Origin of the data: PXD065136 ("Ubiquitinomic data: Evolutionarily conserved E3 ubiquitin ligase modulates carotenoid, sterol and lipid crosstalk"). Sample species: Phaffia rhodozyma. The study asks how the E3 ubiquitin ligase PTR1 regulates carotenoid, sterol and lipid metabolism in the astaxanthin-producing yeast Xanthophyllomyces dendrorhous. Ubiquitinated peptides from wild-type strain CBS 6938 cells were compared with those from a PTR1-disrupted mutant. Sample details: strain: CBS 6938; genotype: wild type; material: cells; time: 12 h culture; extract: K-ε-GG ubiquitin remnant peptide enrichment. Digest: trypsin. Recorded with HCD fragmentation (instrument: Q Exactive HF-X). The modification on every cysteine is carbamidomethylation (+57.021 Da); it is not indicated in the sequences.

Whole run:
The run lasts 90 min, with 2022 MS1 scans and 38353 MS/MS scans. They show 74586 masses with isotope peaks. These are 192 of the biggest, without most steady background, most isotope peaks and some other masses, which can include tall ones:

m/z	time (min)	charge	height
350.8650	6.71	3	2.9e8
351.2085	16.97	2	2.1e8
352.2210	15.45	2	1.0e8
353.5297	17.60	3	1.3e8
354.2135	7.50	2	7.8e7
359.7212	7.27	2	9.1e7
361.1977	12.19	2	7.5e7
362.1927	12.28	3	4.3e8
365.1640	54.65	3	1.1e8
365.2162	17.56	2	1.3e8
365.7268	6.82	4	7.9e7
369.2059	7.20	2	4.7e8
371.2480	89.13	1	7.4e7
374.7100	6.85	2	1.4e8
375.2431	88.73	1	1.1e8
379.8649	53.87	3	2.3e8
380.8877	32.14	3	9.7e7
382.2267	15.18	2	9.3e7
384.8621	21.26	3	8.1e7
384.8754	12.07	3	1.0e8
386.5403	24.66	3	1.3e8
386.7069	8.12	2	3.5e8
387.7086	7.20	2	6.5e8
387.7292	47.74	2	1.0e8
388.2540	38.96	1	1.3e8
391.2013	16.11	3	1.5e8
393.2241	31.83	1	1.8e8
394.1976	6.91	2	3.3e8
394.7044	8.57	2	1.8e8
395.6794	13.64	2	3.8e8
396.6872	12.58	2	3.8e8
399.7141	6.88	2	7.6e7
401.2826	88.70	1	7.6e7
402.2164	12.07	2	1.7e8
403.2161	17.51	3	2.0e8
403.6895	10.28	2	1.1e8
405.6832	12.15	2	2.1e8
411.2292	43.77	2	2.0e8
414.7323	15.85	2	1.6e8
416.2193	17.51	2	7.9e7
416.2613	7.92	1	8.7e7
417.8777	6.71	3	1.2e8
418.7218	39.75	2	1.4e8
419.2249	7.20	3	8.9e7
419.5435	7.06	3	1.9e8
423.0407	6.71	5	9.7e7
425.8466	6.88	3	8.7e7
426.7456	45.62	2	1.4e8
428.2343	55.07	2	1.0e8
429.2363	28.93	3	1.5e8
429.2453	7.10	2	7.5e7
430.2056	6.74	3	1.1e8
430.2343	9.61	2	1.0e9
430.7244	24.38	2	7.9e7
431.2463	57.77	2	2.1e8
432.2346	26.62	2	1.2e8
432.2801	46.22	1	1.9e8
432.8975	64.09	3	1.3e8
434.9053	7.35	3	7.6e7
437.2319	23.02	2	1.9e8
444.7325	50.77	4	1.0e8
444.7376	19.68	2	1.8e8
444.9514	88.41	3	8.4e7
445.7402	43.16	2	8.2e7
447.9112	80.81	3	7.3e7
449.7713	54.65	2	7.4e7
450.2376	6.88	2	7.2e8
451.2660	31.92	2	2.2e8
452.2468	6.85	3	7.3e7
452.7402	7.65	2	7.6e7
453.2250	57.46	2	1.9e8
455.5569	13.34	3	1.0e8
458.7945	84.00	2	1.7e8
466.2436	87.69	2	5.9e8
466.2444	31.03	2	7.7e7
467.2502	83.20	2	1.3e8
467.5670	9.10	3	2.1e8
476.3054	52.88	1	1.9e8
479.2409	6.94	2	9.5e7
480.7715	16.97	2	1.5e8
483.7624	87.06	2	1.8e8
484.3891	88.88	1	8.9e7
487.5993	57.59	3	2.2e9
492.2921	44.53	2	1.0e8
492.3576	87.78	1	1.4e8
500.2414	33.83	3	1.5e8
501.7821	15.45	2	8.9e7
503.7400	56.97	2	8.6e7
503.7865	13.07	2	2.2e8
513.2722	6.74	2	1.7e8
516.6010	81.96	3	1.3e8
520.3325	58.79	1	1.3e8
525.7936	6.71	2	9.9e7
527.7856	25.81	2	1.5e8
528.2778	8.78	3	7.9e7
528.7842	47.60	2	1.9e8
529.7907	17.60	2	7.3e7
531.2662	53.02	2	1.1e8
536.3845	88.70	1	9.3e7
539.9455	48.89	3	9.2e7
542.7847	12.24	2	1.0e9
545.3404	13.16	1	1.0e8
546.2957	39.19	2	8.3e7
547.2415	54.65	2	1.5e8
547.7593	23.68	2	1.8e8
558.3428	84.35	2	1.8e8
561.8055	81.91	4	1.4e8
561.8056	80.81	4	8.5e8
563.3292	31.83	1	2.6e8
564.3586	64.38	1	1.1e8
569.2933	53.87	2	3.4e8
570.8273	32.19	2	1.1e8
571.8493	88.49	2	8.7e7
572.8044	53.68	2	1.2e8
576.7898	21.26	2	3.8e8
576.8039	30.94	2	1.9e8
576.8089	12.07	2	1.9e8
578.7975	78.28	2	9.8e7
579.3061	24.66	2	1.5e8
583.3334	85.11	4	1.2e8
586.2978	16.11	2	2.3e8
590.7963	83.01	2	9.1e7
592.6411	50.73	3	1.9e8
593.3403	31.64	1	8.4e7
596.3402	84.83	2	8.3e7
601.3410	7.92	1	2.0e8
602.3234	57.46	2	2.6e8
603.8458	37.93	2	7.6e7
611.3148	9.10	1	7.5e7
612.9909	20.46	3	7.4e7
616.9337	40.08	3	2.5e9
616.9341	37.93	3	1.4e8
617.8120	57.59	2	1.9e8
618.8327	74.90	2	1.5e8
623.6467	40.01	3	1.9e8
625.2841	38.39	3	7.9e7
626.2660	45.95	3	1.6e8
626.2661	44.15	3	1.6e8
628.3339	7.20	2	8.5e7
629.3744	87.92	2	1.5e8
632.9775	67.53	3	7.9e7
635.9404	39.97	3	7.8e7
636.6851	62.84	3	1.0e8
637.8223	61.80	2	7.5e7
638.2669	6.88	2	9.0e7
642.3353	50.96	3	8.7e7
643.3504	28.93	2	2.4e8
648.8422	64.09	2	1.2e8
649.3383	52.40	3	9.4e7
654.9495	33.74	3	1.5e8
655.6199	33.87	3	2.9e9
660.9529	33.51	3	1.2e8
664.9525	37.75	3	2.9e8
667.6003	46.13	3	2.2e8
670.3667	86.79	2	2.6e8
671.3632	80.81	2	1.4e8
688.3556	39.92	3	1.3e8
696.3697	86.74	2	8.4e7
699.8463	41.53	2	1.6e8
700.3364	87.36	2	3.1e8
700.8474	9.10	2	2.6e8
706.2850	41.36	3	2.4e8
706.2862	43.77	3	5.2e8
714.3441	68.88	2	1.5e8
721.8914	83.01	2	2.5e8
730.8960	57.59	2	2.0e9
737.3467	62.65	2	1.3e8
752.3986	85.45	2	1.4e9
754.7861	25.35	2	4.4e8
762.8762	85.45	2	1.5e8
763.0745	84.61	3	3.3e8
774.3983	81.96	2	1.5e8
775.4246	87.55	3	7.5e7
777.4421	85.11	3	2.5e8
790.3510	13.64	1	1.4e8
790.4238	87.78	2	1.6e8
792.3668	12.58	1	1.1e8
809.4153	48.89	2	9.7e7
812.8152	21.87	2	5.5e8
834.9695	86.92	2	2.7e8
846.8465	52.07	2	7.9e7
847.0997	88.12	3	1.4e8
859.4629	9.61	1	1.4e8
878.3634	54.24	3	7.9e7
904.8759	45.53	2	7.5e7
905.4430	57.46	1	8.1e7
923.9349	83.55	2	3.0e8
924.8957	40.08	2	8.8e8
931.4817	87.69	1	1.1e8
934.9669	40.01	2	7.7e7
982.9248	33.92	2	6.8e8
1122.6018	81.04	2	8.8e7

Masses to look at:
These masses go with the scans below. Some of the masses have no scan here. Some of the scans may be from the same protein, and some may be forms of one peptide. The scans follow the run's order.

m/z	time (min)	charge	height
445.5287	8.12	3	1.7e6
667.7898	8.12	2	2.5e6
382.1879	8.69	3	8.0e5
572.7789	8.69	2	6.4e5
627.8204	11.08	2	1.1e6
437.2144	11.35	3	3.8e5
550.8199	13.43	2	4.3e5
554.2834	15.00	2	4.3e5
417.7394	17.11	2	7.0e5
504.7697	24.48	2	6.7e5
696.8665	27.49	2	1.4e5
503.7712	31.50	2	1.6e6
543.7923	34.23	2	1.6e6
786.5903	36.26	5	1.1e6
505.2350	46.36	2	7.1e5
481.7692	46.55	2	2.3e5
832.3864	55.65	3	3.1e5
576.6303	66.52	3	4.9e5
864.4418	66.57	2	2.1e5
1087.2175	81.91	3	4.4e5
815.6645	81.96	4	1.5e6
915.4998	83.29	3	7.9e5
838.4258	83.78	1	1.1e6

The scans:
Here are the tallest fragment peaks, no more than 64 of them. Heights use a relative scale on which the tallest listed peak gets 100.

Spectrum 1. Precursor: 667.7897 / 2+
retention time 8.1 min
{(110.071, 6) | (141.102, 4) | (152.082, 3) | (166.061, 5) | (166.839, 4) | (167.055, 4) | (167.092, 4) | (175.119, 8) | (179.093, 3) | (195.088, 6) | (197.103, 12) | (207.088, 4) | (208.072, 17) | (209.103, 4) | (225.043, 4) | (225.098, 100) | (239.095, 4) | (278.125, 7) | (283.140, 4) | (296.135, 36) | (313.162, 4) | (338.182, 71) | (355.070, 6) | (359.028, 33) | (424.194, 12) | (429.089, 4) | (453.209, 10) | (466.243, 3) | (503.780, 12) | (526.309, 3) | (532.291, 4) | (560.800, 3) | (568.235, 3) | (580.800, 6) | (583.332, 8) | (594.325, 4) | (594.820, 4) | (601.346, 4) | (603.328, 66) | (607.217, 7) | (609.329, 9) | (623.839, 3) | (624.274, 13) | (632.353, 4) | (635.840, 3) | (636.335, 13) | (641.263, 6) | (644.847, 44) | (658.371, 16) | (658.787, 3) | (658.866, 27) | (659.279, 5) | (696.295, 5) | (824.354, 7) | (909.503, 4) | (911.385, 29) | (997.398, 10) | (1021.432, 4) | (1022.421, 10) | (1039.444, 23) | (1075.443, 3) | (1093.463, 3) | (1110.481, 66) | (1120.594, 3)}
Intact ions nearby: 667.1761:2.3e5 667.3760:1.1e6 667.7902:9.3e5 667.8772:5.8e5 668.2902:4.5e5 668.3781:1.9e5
Assignments:
y1 175.119
y2 338.182
y3 453.209
y4 568.235
y5 696.295
y6 824.354
y7 911.385
y8 1039.444
y9 1110.481
y10²⁺ 624.274
b2 225.098
b3 296.135
b4 424.194
b9 997.398
y8-H2O 1021.432
y8-NH3 1022.421
y9-NH3 1093.463
b2-H2O 207.088
b3-H2O 278.125
a2 197.103
p-H2O²⁺ 658.787
p-NH3²⁺ 659.279
int HA 209.103
imm H 110.071
Best match: SHAQSQQDDYR
Estimated confidence: very high
Protein: Na /dicarboxylate, Na /tricarboxylate and phosphate transporters (A0A0F7SPD6, Phaffia rhodozyma)

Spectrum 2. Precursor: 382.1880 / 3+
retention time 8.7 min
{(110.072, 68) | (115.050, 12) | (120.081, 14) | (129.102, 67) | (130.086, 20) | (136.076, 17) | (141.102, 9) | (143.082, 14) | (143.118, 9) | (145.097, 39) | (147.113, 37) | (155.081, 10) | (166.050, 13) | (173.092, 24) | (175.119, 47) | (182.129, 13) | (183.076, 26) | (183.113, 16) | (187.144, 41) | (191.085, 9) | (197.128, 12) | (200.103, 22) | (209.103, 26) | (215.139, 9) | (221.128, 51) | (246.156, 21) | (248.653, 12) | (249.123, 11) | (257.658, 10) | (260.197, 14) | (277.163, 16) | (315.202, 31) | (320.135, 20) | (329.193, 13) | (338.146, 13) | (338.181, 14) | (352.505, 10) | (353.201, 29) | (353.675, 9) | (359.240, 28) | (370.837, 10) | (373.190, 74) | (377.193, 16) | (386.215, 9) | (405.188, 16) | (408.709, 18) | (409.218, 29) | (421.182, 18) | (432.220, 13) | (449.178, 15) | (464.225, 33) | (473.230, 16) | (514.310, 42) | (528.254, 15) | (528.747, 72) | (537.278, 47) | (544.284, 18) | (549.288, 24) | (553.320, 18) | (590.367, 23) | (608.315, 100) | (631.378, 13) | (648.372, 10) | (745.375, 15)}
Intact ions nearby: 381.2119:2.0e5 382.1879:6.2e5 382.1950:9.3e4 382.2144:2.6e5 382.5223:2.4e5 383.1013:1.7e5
Assignments:
y1 175.119
y2 338.181
y3 409.218
y4 537.278
y5 608.315
y6 745.375
y6²⁺ 373.190
y7²⁺ 408.709
y8²⁺ 473.230
b2 200.103
y8-H2O²⁺ 464.225
y9-H2O²⁺ 528.254
y9-NH3²⁺ 528.747
b2-NH3 183.076
int EAH-H2O 320.135
int EAH 338.146
imm H 110.072
imm Y 136.076
Best match: AQEAHAQAYR
Estimated confidence: very high
Protein: Na /dicarboxylate, Na /tricarboxylate and phosphate transporters (A0A0F7SPD6, Phaffia rhodozyma)

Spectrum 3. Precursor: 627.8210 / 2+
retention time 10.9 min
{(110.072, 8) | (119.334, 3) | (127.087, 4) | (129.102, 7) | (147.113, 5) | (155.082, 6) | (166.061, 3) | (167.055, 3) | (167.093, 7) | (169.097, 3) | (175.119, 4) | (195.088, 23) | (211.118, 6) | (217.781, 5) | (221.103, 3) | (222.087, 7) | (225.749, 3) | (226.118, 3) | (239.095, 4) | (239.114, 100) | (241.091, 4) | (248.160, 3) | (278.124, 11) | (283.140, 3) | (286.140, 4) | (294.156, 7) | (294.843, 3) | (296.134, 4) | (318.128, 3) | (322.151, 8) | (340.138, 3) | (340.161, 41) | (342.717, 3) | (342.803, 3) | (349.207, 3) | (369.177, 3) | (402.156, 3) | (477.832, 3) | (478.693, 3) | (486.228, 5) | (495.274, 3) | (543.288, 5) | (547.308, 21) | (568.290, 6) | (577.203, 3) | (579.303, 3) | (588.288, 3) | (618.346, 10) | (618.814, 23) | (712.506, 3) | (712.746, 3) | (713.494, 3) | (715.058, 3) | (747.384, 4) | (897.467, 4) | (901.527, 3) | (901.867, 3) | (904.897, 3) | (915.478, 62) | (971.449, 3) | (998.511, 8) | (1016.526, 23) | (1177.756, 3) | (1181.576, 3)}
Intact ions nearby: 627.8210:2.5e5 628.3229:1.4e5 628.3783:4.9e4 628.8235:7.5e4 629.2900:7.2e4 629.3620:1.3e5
Assignments:
y1 147.113
y2 248.160
y3 349.207
y5 547.308
y6 618.346
y7 747.384
y9 915.478
y10 1016.526
b2 239.114
b3 340.161
y1-H2O 129.102
y9-H2O 897.467
y10-H2O 998.511
y11-H2O²⁺ 568.290
b2-H2O 221.103
b3-H2O 322.151
a2 211.118
p-H2O²⁺ 618.814
int PA 169.097
int PAEA 369.177
imm H 110.072
Best match: THTPAEAPTTTK
Estimated confidence: very high
Protein: Uncharacterized protein (A0A0F7SK67, Phaffia rhodozyma)

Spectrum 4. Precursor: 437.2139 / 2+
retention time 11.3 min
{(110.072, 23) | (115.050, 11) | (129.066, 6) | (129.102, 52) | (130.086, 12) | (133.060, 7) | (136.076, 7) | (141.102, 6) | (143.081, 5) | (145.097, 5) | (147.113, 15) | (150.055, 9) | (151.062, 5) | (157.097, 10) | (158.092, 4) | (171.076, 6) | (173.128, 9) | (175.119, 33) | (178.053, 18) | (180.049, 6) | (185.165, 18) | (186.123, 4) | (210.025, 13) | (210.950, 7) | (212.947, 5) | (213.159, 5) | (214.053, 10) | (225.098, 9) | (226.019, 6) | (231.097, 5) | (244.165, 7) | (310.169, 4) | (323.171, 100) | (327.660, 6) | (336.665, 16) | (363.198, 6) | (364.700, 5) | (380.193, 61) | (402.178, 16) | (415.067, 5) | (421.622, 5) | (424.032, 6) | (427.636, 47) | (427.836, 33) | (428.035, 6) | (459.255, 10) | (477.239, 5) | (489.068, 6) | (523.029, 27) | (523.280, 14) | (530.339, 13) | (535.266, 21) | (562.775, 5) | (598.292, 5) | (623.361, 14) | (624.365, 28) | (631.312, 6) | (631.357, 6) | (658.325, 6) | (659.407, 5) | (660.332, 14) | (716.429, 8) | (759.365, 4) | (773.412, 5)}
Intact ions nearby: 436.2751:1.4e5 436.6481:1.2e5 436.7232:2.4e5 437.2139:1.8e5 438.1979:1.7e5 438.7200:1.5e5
Assignments: none
Best match: no reliable match

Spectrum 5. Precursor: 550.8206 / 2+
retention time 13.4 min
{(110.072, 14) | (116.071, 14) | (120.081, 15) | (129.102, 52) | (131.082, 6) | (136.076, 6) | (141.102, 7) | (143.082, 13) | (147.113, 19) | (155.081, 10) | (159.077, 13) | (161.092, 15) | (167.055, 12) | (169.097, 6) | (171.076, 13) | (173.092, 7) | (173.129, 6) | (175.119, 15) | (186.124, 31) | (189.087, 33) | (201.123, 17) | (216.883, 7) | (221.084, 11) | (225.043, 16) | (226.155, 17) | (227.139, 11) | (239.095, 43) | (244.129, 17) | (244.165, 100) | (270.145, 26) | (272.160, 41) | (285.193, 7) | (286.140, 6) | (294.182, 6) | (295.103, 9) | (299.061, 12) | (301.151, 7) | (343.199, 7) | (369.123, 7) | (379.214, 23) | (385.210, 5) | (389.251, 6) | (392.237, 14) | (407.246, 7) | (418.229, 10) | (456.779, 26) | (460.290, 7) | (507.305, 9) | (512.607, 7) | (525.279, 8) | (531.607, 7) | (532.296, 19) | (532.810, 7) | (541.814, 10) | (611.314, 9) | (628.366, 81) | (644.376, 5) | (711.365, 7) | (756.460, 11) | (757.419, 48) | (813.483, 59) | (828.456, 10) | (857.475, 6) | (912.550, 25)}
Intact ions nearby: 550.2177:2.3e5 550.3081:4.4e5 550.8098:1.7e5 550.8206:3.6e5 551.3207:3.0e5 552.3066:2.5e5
Assignments:
y1 147.113
y2 244.165
y4 418.229
y6 628.366
y7 756.460
y8 813.483
y8²⁺ 407.246
y9 912.550
y9²⁺ 456.779
y10²⁺ 507.305
b2 189.087
b9 857.475
y1-H2O 129.102
y2-H2O 226.155
y2-NH3 227.139
b2-H2O 171.076
b3-H2O 270.145
a2 161.092
p-H2O²⁺ 541.814
int TV-CO 173.129
int GK 186.124
int TV 201.123
int VGK 285.193
int PISS 385.210
Best match: STVGKPISSPK
Estimated confidence: very high
Protein: Uncharacterized protein (A0A0F7SK67, Phaffia rhodozyma)

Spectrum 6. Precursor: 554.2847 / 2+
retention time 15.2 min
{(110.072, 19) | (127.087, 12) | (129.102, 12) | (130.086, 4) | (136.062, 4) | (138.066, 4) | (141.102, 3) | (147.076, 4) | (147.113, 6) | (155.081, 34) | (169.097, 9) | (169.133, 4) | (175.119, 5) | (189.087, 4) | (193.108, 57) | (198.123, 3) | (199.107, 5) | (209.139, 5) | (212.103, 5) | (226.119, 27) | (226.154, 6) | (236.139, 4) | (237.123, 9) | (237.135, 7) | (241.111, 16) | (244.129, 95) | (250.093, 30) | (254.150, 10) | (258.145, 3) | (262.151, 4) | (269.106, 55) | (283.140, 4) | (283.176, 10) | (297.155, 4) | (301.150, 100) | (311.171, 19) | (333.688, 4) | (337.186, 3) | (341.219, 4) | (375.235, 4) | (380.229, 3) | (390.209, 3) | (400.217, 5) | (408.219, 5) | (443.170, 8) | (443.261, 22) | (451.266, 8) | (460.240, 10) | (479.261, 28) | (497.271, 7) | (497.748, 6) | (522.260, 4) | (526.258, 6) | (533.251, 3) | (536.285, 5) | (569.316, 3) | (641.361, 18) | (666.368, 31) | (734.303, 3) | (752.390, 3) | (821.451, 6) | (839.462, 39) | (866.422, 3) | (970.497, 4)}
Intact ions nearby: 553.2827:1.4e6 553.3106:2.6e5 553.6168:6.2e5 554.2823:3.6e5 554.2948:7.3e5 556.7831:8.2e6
Assignments:
y1 147.113
y4 443.261
y6 641.361
y8 839.462
y9 970.497
b2 269.106
y1-H2O 129.102
y1-NH3 130.086
y2-NH3 258.145
y8-H2O 821.451
a2 241.111
int PAQ 297.155
imm H 110.072
Best match: HMPTPTPAQK
Estimated confidence: very high
Protein: Uncharacterized protein (A0A0F7SK67, Phaffia rhodozyma)

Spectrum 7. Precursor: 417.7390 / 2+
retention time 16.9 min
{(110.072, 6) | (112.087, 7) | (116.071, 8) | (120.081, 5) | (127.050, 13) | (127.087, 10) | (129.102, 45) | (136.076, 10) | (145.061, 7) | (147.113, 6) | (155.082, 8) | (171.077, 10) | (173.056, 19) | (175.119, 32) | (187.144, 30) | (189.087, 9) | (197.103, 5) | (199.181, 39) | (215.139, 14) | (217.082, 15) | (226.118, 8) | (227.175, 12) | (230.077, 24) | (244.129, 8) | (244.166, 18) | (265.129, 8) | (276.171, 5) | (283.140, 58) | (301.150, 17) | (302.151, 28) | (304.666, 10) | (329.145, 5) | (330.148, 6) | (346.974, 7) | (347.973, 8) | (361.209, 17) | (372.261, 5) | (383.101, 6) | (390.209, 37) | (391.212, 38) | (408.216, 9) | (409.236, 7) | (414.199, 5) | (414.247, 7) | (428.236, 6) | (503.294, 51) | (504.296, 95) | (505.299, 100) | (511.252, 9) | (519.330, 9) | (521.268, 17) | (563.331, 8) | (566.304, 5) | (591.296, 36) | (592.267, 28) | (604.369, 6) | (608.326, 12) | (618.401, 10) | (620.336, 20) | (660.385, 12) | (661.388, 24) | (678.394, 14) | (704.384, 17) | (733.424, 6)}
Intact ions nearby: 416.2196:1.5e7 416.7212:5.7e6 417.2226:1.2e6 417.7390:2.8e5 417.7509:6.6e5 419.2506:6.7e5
Assignments:
y1 175.119
y5 521.268
y6 620.336
y7 733.424
b2 215.139
a2 187.144
imm R-NH3 112.087
Best match: TLVTSASR
Estimated confidence: high
Protein: non-specific serine/threonine protein kinase (A0A0F7SH85, Phaffia rhodozyma)

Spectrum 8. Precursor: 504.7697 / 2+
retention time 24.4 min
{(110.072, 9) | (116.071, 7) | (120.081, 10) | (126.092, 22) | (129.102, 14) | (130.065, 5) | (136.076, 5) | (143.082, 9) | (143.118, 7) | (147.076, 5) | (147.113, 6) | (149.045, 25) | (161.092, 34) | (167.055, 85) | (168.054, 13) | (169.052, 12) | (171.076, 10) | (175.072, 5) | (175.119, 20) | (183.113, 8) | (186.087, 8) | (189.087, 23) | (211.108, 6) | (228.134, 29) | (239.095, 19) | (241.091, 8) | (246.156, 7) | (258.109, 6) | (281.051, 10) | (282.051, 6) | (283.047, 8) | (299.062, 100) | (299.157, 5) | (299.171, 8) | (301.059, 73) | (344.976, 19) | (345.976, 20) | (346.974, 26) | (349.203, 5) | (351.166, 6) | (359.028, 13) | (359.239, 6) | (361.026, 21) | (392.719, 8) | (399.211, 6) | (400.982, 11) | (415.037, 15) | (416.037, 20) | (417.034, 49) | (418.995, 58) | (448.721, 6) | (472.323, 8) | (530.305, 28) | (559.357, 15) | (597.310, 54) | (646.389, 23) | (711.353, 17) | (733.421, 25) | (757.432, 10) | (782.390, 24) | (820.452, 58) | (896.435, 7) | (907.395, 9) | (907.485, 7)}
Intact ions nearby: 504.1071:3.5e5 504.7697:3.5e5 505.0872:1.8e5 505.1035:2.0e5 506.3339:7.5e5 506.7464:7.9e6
Assignments:
y1 175.119
y2 246.156
y3 359.239
y4 472.323
y5 559.357
y6 646.389
y7 733.421
y8 820.452
y9 907.485
b2 189.087
b2-H2O 171.076
b3-H2O 258.109
a2 161.092
Best match: TSSSSSLIAR
Estimated confidence: very high
Protein: Uncharacterized protein (A0A0F7SK67, Phaffia rhodozyma)

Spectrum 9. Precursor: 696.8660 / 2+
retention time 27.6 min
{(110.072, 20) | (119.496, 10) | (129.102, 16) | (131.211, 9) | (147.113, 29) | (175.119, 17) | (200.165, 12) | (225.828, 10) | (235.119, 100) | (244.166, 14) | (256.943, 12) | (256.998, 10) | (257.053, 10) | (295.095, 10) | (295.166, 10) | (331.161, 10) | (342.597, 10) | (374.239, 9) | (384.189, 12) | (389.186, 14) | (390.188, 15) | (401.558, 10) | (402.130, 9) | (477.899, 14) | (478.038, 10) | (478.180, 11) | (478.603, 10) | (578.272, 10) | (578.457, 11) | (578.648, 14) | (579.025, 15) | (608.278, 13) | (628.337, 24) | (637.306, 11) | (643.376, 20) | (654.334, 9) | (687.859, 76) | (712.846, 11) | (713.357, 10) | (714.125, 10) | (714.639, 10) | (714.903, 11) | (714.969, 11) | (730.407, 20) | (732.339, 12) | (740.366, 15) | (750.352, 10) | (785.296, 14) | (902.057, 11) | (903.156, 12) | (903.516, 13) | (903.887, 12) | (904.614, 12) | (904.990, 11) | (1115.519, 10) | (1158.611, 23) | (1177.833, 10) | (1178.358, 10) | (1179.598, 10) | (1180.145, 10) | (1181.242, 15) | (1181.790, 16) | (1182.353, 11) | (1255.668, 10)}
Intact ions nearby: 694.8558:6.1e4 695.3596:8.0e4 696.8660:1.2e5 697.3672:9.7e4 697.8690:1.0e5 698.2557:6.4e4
Assignments:
y1 147.113
y3 374.239
y6 643.376
y7 730.407
y11 1158.611
y12 1255.668
y12²⁺ 628.337
b2 235.119
b7 750.352
y1-H2O 129.102
b7-H2O 732.339
b11-H2O 1115.519
p-H2O²⁺ 687.859
int PTAN 384.189
imm H 110.072
Best match: HPSNNLSPTANIK
Estimated confidence: very high
Protein: Na /dicarboxylate, Na /tricarboxylate and phosphate transporters (A0A0F7SPD6, Phaffia rhodozyma)

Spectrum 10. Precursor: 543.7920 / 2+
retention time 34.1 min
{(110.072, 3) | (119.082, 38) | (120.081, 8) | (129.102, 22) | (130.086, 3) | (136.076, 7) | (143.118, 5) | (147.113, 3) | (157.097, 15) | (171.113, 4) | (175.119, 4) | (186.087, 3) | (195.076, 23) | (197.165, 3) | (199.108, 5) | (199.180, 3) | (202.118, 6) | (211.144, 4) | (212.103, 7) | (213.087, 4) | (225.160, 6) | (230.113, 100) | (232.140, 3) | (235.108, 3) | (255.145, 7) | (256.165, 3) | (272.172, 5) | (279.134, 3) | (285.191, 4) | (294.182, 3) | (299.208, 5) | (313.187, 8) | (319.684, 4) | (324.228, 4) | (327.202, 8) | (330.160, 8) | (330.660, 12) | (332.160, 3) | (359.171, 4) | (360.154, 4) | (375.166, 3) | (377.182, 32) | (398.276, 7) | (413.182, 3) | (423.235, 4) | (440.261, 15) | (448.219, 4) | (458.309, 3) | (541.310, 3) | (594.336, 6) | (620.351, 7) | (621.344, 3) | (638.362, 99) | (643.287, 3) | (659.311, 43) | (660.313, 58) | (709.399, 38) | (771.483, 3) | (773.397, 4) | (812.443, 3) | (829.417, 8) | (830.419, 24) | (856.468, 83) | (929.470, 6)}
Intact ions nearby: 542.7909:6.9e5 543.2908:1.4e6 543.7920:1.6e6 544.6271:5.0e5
Assignments:
y1 175.119
y2 272.172
y4 440.261
y5 541.310
y6 638.362
y6²⁺ 319.684
y7 709.399
y8 856.468
b2 230.113
b3 377.182
b4 448.219
y2-NH3 255.145
y4-NH3 423.235
y6-H2O 620.351
b2-H2O 212.103
b2-NH3 213.087
b3-H2O 359.171
b3-NH3 360.154
a2 202.118
int PT-CO 171.113
int PT 199.108
imm F 120.081
Best match: TQFAPTPAPR via the M+1 peak
Estimated confidence: very high
Protein: Uncharacterized protein (A0A0F7SK67, Phaffia rhodozyma)

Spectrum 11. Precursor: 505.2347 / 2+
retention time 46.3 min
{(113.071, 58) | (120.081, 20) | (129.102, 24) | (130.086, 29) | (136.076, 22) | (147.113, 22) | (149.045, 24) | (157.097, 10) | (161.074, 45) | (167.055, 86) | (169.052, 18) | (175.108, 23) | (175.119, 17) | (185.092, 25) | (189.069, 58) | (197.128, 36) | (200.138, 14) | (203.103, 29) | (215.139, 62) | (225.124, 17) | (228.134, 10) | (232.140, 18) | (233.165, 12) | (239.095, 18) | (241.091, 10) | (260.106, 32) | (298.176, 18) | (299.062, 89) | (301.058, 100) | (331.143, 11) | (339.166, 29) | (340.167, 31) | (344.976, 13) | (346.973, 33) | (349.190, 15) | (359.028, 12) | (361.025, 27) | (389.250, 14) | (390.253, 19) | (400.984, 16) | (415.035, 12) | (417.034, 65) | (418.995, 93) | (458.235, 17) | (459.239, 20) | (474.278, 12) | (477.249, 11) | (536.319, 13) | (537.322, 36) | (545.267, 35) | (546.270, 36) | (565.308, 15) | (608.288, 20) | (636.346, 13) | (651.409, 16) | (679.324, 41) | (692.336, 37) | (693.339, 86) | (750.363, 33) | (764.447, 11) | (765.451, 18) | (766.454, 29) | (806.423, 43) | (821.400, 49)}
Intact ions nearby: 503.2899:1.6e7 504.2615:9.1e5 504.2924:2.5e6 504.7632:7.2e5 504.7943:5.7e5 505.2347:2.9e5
Assignments:
y1 147.113
y3 349.190
y4 477.249
y5 608.288
y6 679.324
y6²⁺ 340.167
y7 750.363
y8 821.400
b2 189.069
b3 260.106
b4 331.143
y1-H2O 129.102
y1-NH3 130.086
y4-H2O 459.239
a2 161.074
Best match: GMAAAMQAMK
Estimated confidence: very high
Protein: Na /dicarboxylate, Na /tricarboxylate and phosphate transporters (A0A0F7SPD6, Phaffia rhodozyma)

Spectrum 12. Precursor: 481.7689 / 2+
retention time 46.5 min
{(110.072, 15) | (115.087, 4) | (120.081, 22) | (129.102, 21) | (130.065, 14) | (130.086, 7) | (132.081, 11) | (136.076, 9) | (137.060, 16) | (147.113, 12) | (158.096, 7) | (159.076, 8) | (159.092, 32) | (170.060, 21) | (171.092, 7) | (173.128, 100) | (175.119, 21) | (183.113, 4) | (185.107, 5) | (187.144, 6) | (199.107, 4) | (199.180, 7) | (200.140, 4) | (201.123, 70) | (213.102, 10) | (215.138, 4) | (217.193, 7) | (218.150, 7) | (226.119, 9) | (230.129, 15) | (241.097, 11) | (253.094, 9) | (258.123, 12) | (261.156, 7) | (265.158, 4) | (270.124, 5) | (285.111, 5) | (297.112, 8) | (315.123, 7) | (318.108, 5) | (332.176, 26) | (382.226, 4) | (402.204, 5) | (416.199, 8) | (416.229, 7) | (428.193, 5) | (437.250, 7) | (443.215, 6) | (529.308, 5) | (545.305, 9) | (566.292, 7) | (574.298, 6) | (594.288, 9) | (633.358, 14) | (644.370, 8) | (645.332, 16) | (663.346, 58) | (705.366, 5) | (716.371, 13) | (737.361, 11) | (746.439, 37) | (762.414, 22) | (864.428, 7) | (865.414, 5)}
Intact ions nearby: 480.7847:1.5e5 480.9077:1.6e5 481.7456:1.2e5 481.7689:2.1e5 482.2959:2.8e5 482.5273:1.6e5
Assignments:
y1 175.119
y3 437.250
y4 566.292
y5 663.346
y5²⁺ 332.176
y6 762.414
b2 201.123
y5-H2O 645.332
b2-H2O 183.113
a2 173.128
imm Y 136.076
Best match: TVVPEVYR
Estimated confidence: high
Protein: Predicted transporter (Major facilitator superfamily) (A0A0F7SP39, Phaffia rhodozyma)

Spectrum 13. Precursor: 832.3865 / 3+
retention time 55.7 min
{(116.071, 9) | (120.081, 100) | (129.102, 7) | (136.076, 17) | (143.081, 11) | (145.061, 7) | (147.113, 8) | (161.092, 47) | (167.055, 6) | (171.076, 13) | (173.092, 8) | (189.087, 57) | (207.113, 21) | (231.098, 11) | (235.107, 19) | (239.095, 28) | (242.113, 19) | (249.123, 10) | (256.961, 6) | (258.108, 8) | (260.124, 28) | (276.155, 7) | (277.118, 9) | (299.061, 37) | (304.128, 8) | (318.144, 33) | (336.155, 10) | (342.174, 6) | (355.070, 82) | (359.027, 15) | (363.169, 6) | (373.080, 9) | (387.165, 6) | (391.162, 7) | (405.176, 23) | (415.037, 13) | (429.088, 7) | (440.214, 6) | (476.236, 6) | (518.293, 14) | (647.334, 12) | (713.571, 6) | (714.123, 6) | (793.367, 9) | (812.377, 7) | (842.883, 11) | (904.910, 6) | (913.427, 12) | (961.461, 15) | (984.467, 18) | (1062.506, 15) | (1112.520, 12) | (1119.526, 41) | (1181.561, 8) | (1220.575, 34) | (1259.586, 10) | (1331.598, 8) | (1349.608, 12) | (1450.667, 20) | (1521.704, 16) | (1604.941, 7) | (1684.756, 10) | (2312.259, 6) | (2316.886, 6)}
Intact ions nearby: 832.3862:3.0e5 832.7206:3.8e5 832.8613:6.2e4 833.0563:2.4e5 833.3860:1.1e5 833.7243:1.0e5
Assignments:
y1 147.113
y2 276.155
y3 518.293
y4 647.334
y7 961.461
y8 1062.506
y9 1119.526
y10 1220.575
y11 1349.608
y12 1450.667
y13 1521.704
y14 1684.756
y14²⁺ 842.883
b2 189.087
b3 336.155
y1-H2O 129.102
y11-H2O 1331.598
y17-H2O²⁺ 984.467
b2-H2O 171.076
b3-H2O 318.144
b4-H2O 405.176
b8-H2O 793.367
a2 161.092
int AT 173.092
int SF-CO 207.113
int TE 231.098
int SF 235.107
int TGT-H2O 242.113
int QE 258.108
int TGT 260.124
imm F 120.081
imm Y 136.076
Best match: TSFSSSTLYATETGTEGQEK(+114.04)EK
Estimated confidence: very high
Protein: Predicted transporter (Major facilitator superfamily) (A0A0F7SP39, Phaffia rhodozyma)

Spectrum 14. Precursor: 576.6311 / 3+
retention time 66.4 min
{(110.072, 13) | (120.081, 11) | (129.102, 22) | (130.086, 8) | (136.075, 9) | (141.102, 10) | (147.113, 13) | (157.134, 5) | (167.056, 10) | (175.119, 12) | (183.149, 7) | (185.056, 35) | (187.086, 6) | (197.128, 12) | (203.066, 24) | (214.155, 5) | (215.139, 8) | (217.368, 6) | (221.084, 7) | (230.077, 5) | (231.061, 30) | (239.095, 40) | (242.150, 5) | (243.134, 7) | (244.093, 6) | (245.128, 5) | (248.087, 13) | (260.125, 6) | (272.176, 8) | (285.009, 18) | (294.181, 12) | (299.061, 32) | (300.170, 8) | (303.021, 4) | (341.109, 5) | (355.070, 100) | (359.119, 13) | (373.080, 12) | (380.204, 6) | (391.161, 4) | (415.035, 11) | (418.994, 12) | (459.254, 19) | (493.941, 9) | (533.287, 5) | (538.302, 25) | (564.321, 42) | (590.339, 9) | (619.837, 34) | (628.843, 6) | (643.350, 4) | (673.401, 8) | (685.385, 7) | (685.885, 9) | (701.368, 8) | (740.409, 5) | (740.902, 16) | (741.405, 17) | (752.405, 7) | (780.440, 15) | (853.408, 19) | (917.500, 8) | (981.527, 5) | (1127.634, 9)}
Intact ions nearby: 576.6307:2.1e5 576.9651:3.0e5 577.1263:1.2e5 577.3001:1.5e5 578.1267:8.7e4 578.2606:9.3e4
Assignments:
y1 147.113
y2 294.181
y4 538.302
y5 780.440
y6 917.500
y6²⁺ 459.254
y8 1127.634
y8²⁺ 564.321
y9²⁺ 628.843
y10²⁺ 685.385
b2 231.061
b3 359.119
y1-H2O 129.102
y1-NH3 130.086
y9-H2O²⁺ 619.837
y11-H2O²⁺ 740.409
y11-NH3²⁺ 740.902
b3-H2O 341.109
a2 203.066
int PLHK(+114.04) 590.339
imm H 110.072
imm F 120.081
y10²⁺ M+1 685.885
y11-NH3²⁺ M+1 741.405
Best match: DDQIEPLHK(+114.04)PFFK
Estimated confidence: very high
Protein: Na /dicarboxylate, Na /tricarboxylate and phosphate transporters (A0A0F7SPD6, Phaffia rhodozyma)

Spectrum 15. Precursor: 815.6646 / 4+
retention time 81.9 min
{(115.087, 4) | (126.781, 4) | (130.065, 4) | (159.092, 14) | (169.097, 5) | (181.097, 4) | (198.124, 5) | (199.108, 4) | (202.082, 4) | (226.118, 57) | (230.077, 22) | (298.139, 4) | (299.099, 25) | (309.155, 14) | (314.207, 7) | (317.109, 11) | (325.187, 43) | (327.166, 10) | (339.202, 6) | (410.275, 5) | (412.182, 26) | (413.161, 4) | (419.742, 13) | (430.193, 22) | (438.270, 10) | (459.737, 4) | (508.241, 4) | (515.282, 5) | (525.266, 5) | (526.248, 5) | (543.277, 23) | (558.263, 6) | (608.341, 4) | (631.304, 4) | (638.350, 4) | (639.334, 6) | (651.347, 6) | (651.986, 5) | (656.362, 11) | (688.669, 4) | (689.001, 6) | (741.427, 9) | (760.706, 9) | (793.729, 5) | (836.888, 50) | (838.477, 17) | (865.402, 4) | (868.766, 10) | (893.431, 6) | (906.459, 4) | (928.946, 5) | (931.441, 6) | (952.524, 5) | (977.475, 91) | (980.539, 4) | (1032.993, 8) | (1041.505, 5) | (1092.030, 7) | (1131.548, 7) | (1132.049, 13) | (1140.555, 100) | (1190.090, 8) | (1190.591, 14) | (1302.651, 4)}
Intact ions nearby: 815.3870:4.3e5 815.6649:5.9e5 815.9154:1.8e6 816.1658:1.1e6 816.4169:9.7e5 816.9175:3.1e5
Assignments:
y7 931.441
y13²⁺ 836.888
y13³⁺ 558.263
y14²⁺ 893.431
y15²⁺ 928.946
y16²⁺ 977.475
y16³⁺ 651.986
y17²⁺ 1041.505
y18²⁺ 1092.030
y19²⁺ 1140.555
y19³⁺ 760.706
y20²⁺ 1190.090
y20³⁺ 793.729
y22²⁺ 1302.651
y22³⁺ 868.766
y23³⁺ 906.459
b2 230.077
b3 317.109
b4 430.193
b5 543.277
b6 656.362
b9 980.539
y17-NH3²⁺ 1032.993
y19-H2O²⁺ 1131.548
y19-NH3²⁺ 1132.049
b3-H2O 299.099
b4-H2O 412.182
b5-H2O 525.266
b5-NH3 526.248
b6-H2O 638.350
b6-NH3 639.334
a2 202.082
a5 515.282
int PA 169.097
int PT-H2O 181.097
int PQ-CO 198.124
int PT 199.108
int PQ 226.118
int PTQ-H2O 309.155
int SLI 314.207
int PQV 325.187
int PTQ 327.166
int LPQ 339.202
int LPQV 438.270
int PTQPAI 608.341
int PQVPTQ 651.347
y20²⁺ M+1 1190.591
Best match: NDSLILPQVPTQPAIPSAK(+114.04)EDEENRMPR
Estimated confidence: very high
Protein: Predicted transporter (Major facilitator superfamily) (A0A0F7SP39, Phaffia rhodozyma)

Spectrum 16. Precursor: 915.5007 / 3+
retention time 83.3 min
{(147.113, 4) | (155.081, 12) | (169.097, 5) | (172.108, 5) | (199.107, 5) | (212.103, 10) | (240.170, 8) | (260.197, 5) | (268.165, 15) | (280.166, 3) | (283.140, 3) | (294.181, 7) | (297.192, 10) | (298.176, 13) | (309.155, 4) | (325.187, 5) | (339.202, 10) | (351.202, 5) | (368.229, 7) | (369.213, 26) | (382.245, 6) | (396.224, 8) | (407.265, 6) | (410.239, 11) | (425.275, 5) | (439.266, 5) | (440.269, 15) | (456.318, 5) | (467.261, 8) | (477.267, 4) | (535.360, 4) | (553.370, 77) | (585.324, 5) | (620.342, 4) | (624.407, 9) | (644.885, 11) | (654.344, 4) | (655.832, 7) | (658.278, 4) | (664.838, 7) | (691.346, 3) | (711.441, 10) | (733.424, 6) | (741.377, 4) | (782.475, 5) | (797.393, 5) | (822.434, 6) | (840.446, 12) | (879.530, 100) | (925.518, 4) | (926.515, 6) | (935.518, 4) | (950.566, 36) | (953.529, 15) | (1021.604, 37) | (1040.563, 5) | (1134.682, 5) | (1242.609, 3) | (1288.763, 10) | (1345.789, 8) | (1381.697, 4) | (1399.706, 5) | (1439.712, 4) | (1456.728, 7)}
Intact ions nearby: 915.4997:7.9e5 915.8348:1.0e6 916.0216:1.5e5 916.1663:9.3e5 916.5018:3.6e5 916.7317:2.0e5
Assignments:
y1 147.113
y2 260.197
y4 456.318
y5 553.370
y6 624.407
y7 711.441
y8 782.475
y9 879.530
y9²⁺ 440.269
y10 950.566
y11 1021.604
y12 1134.682
y14 1288.763
y14²⁺ 644.885
y15 1345.789
b2 199.107
b3 298.176
b4 369.213
b7 654.344
b8 741.377
b9 840.446
b10 953.529
b11 1040.563
b15 1399.706
b16 1456.728
b3-H2O 280.166
b4-H2O 351.202
b9-H2O 822.434
b10-H2O 935.518
b15-H2O 1381.697
b16-NH3 1439.712
int GP 155.081
int AP 169.097
int GPG 212.103
int PVA 268.165
int AGPG 283.140
int PPV 294.181
int GPGL 325.187
int PGLA 339.202
int PPVL 407.265
int PGLAA 410.239
int PSTSVL 585.324
Best match: TPVAPSTSVLSSNSAGPGLAAPASAPPVLK
Estimated confidence: very high
Protein: Uncharacterized protein (A0A0F7SK67, Phaffia rhodozyma)

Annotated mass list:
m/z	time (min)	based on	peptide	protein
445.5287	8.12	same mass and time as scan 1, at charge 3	SHAQSQQDDYR	Na /dicarboxylate, Na /tricarboxylate and phosphate transporters (A0A0F7SPD6)
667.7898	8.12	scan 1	SHAQSQQDDYR	Na /dicarboxylate, Na /tricarboxylate and phosphate transporters (A0A0F7SPD6)
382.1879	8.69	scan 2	AQEAHAQAYR	Na /dicarboxylate, Na /tricarboxylate and phosphate transporters (A0A0F7SPD6)
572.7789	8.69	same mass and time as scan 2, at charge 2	AQEAHAQAYR	Na /dicarboxylate, Na /tricarboxylate and phosphate transporters (A0A0F7SPD6)
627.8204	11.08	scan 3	THTPAEAPTTTK	Uncharacterized protein (A0A0F7SK67)
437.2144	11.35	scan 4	unknown	-
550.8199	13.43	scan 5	STVGKPISSPK	Uncharacterized protein (A0A0F7SK67)
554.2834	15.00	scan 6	HMPTPTPAQK	Uncharacterized protein (A0A0F7SK67)
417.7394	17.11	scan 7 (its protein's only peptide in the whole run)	TLVTSASR	non-specific serine/threonine protein kinase (A0A0F7SH85) (rests on one peptide)
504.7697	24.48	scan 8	TSSSSSLIAR	Uncharacterized protein (A0A0F7SK67)
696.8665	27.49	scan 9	HPSNNLSPTANIK	Na /dicarboxylate, Na /tricarboxylate and phosphate transporters (A0A0F7SPD6)
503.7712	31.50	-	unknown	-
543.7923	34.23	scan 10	TQFAPTPAPR via the M+1 peak	Uncharacterized protein (A0A0F7SK67)
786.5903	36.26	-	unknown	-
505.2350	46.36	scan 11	GMAAAMQAMK	Na /dicarboxylate, Na /tricarboxylate and phosphate transporters (A0A0F7SPD6)
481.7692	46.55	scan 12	TVVPEVYR	Predicted transporter (Major facilitator superfamily) (A0A0F7SP39)
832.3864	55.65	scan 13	TSFSSSTLYATETGTEGQEK(+114.04)EK	Predicted transporter (Major facilitator superfamily) (A0A0F7SP39)
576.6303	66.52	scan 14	DDQIEPLHK(+114.04)PFFK	Na /dicarboxylate, Na /tricarboxylate and phosphate transporters (A0A0F7SPD6)
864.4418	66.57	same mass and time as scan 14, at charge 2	DDQIEPLHK(+114.04)PFFK	Na /dicarboxylate, Na /tricarboxylate and phosphate transporters (A0A0F7SPD6)
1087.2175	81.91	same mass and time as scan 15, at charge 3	NDSLILPQVPTQPAIPSAK(+114.04)EDEENRMPR	Predicted transporter (Major facilitator superfamily) (A0A0F7SP39)
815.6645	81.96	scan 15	NDSLILPQVPTQPAIPSAK(+114.04)EDEENRMPR	Predicted transporter (Major facilitator superfamily) (A0A0F7SP39)
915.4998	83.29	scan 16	TPVAPSTSVLSSNSAGPGLAAPASAPPVLK	Uncharacterized protein (A0A0F7SK67)
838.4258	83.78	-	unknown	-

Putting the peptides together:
- Scans 1, 2, 9, 11 and 14: 5 peptides of Na /dicarboxylate, Na /tricarboxylate and phosphate transporters (A0A0F7SPD6, Phaffia rhodozyma). These scans cover residues 38-48, 124-133, 146-155, 353-365 and 522-534 of its 1214 residues.
- Scans 3, 5, 6, 8, 10 and 16: 6 peptides of Uncharacterized protein (A0A0F7SK67, Phaffia rhodozyma). These scans cover residues 242-281, 332-343, 426-435, 547-557 and 1014-1023 of its 1394 residues.
- Scans 12, 13 and 15: 3 peptides of Predicted transporter (Major facilitator superfamily) (A0A0F7SP39, Phaffia rhodozyma). These scans cover residues 660-667 and 701-750 of its 771 residues.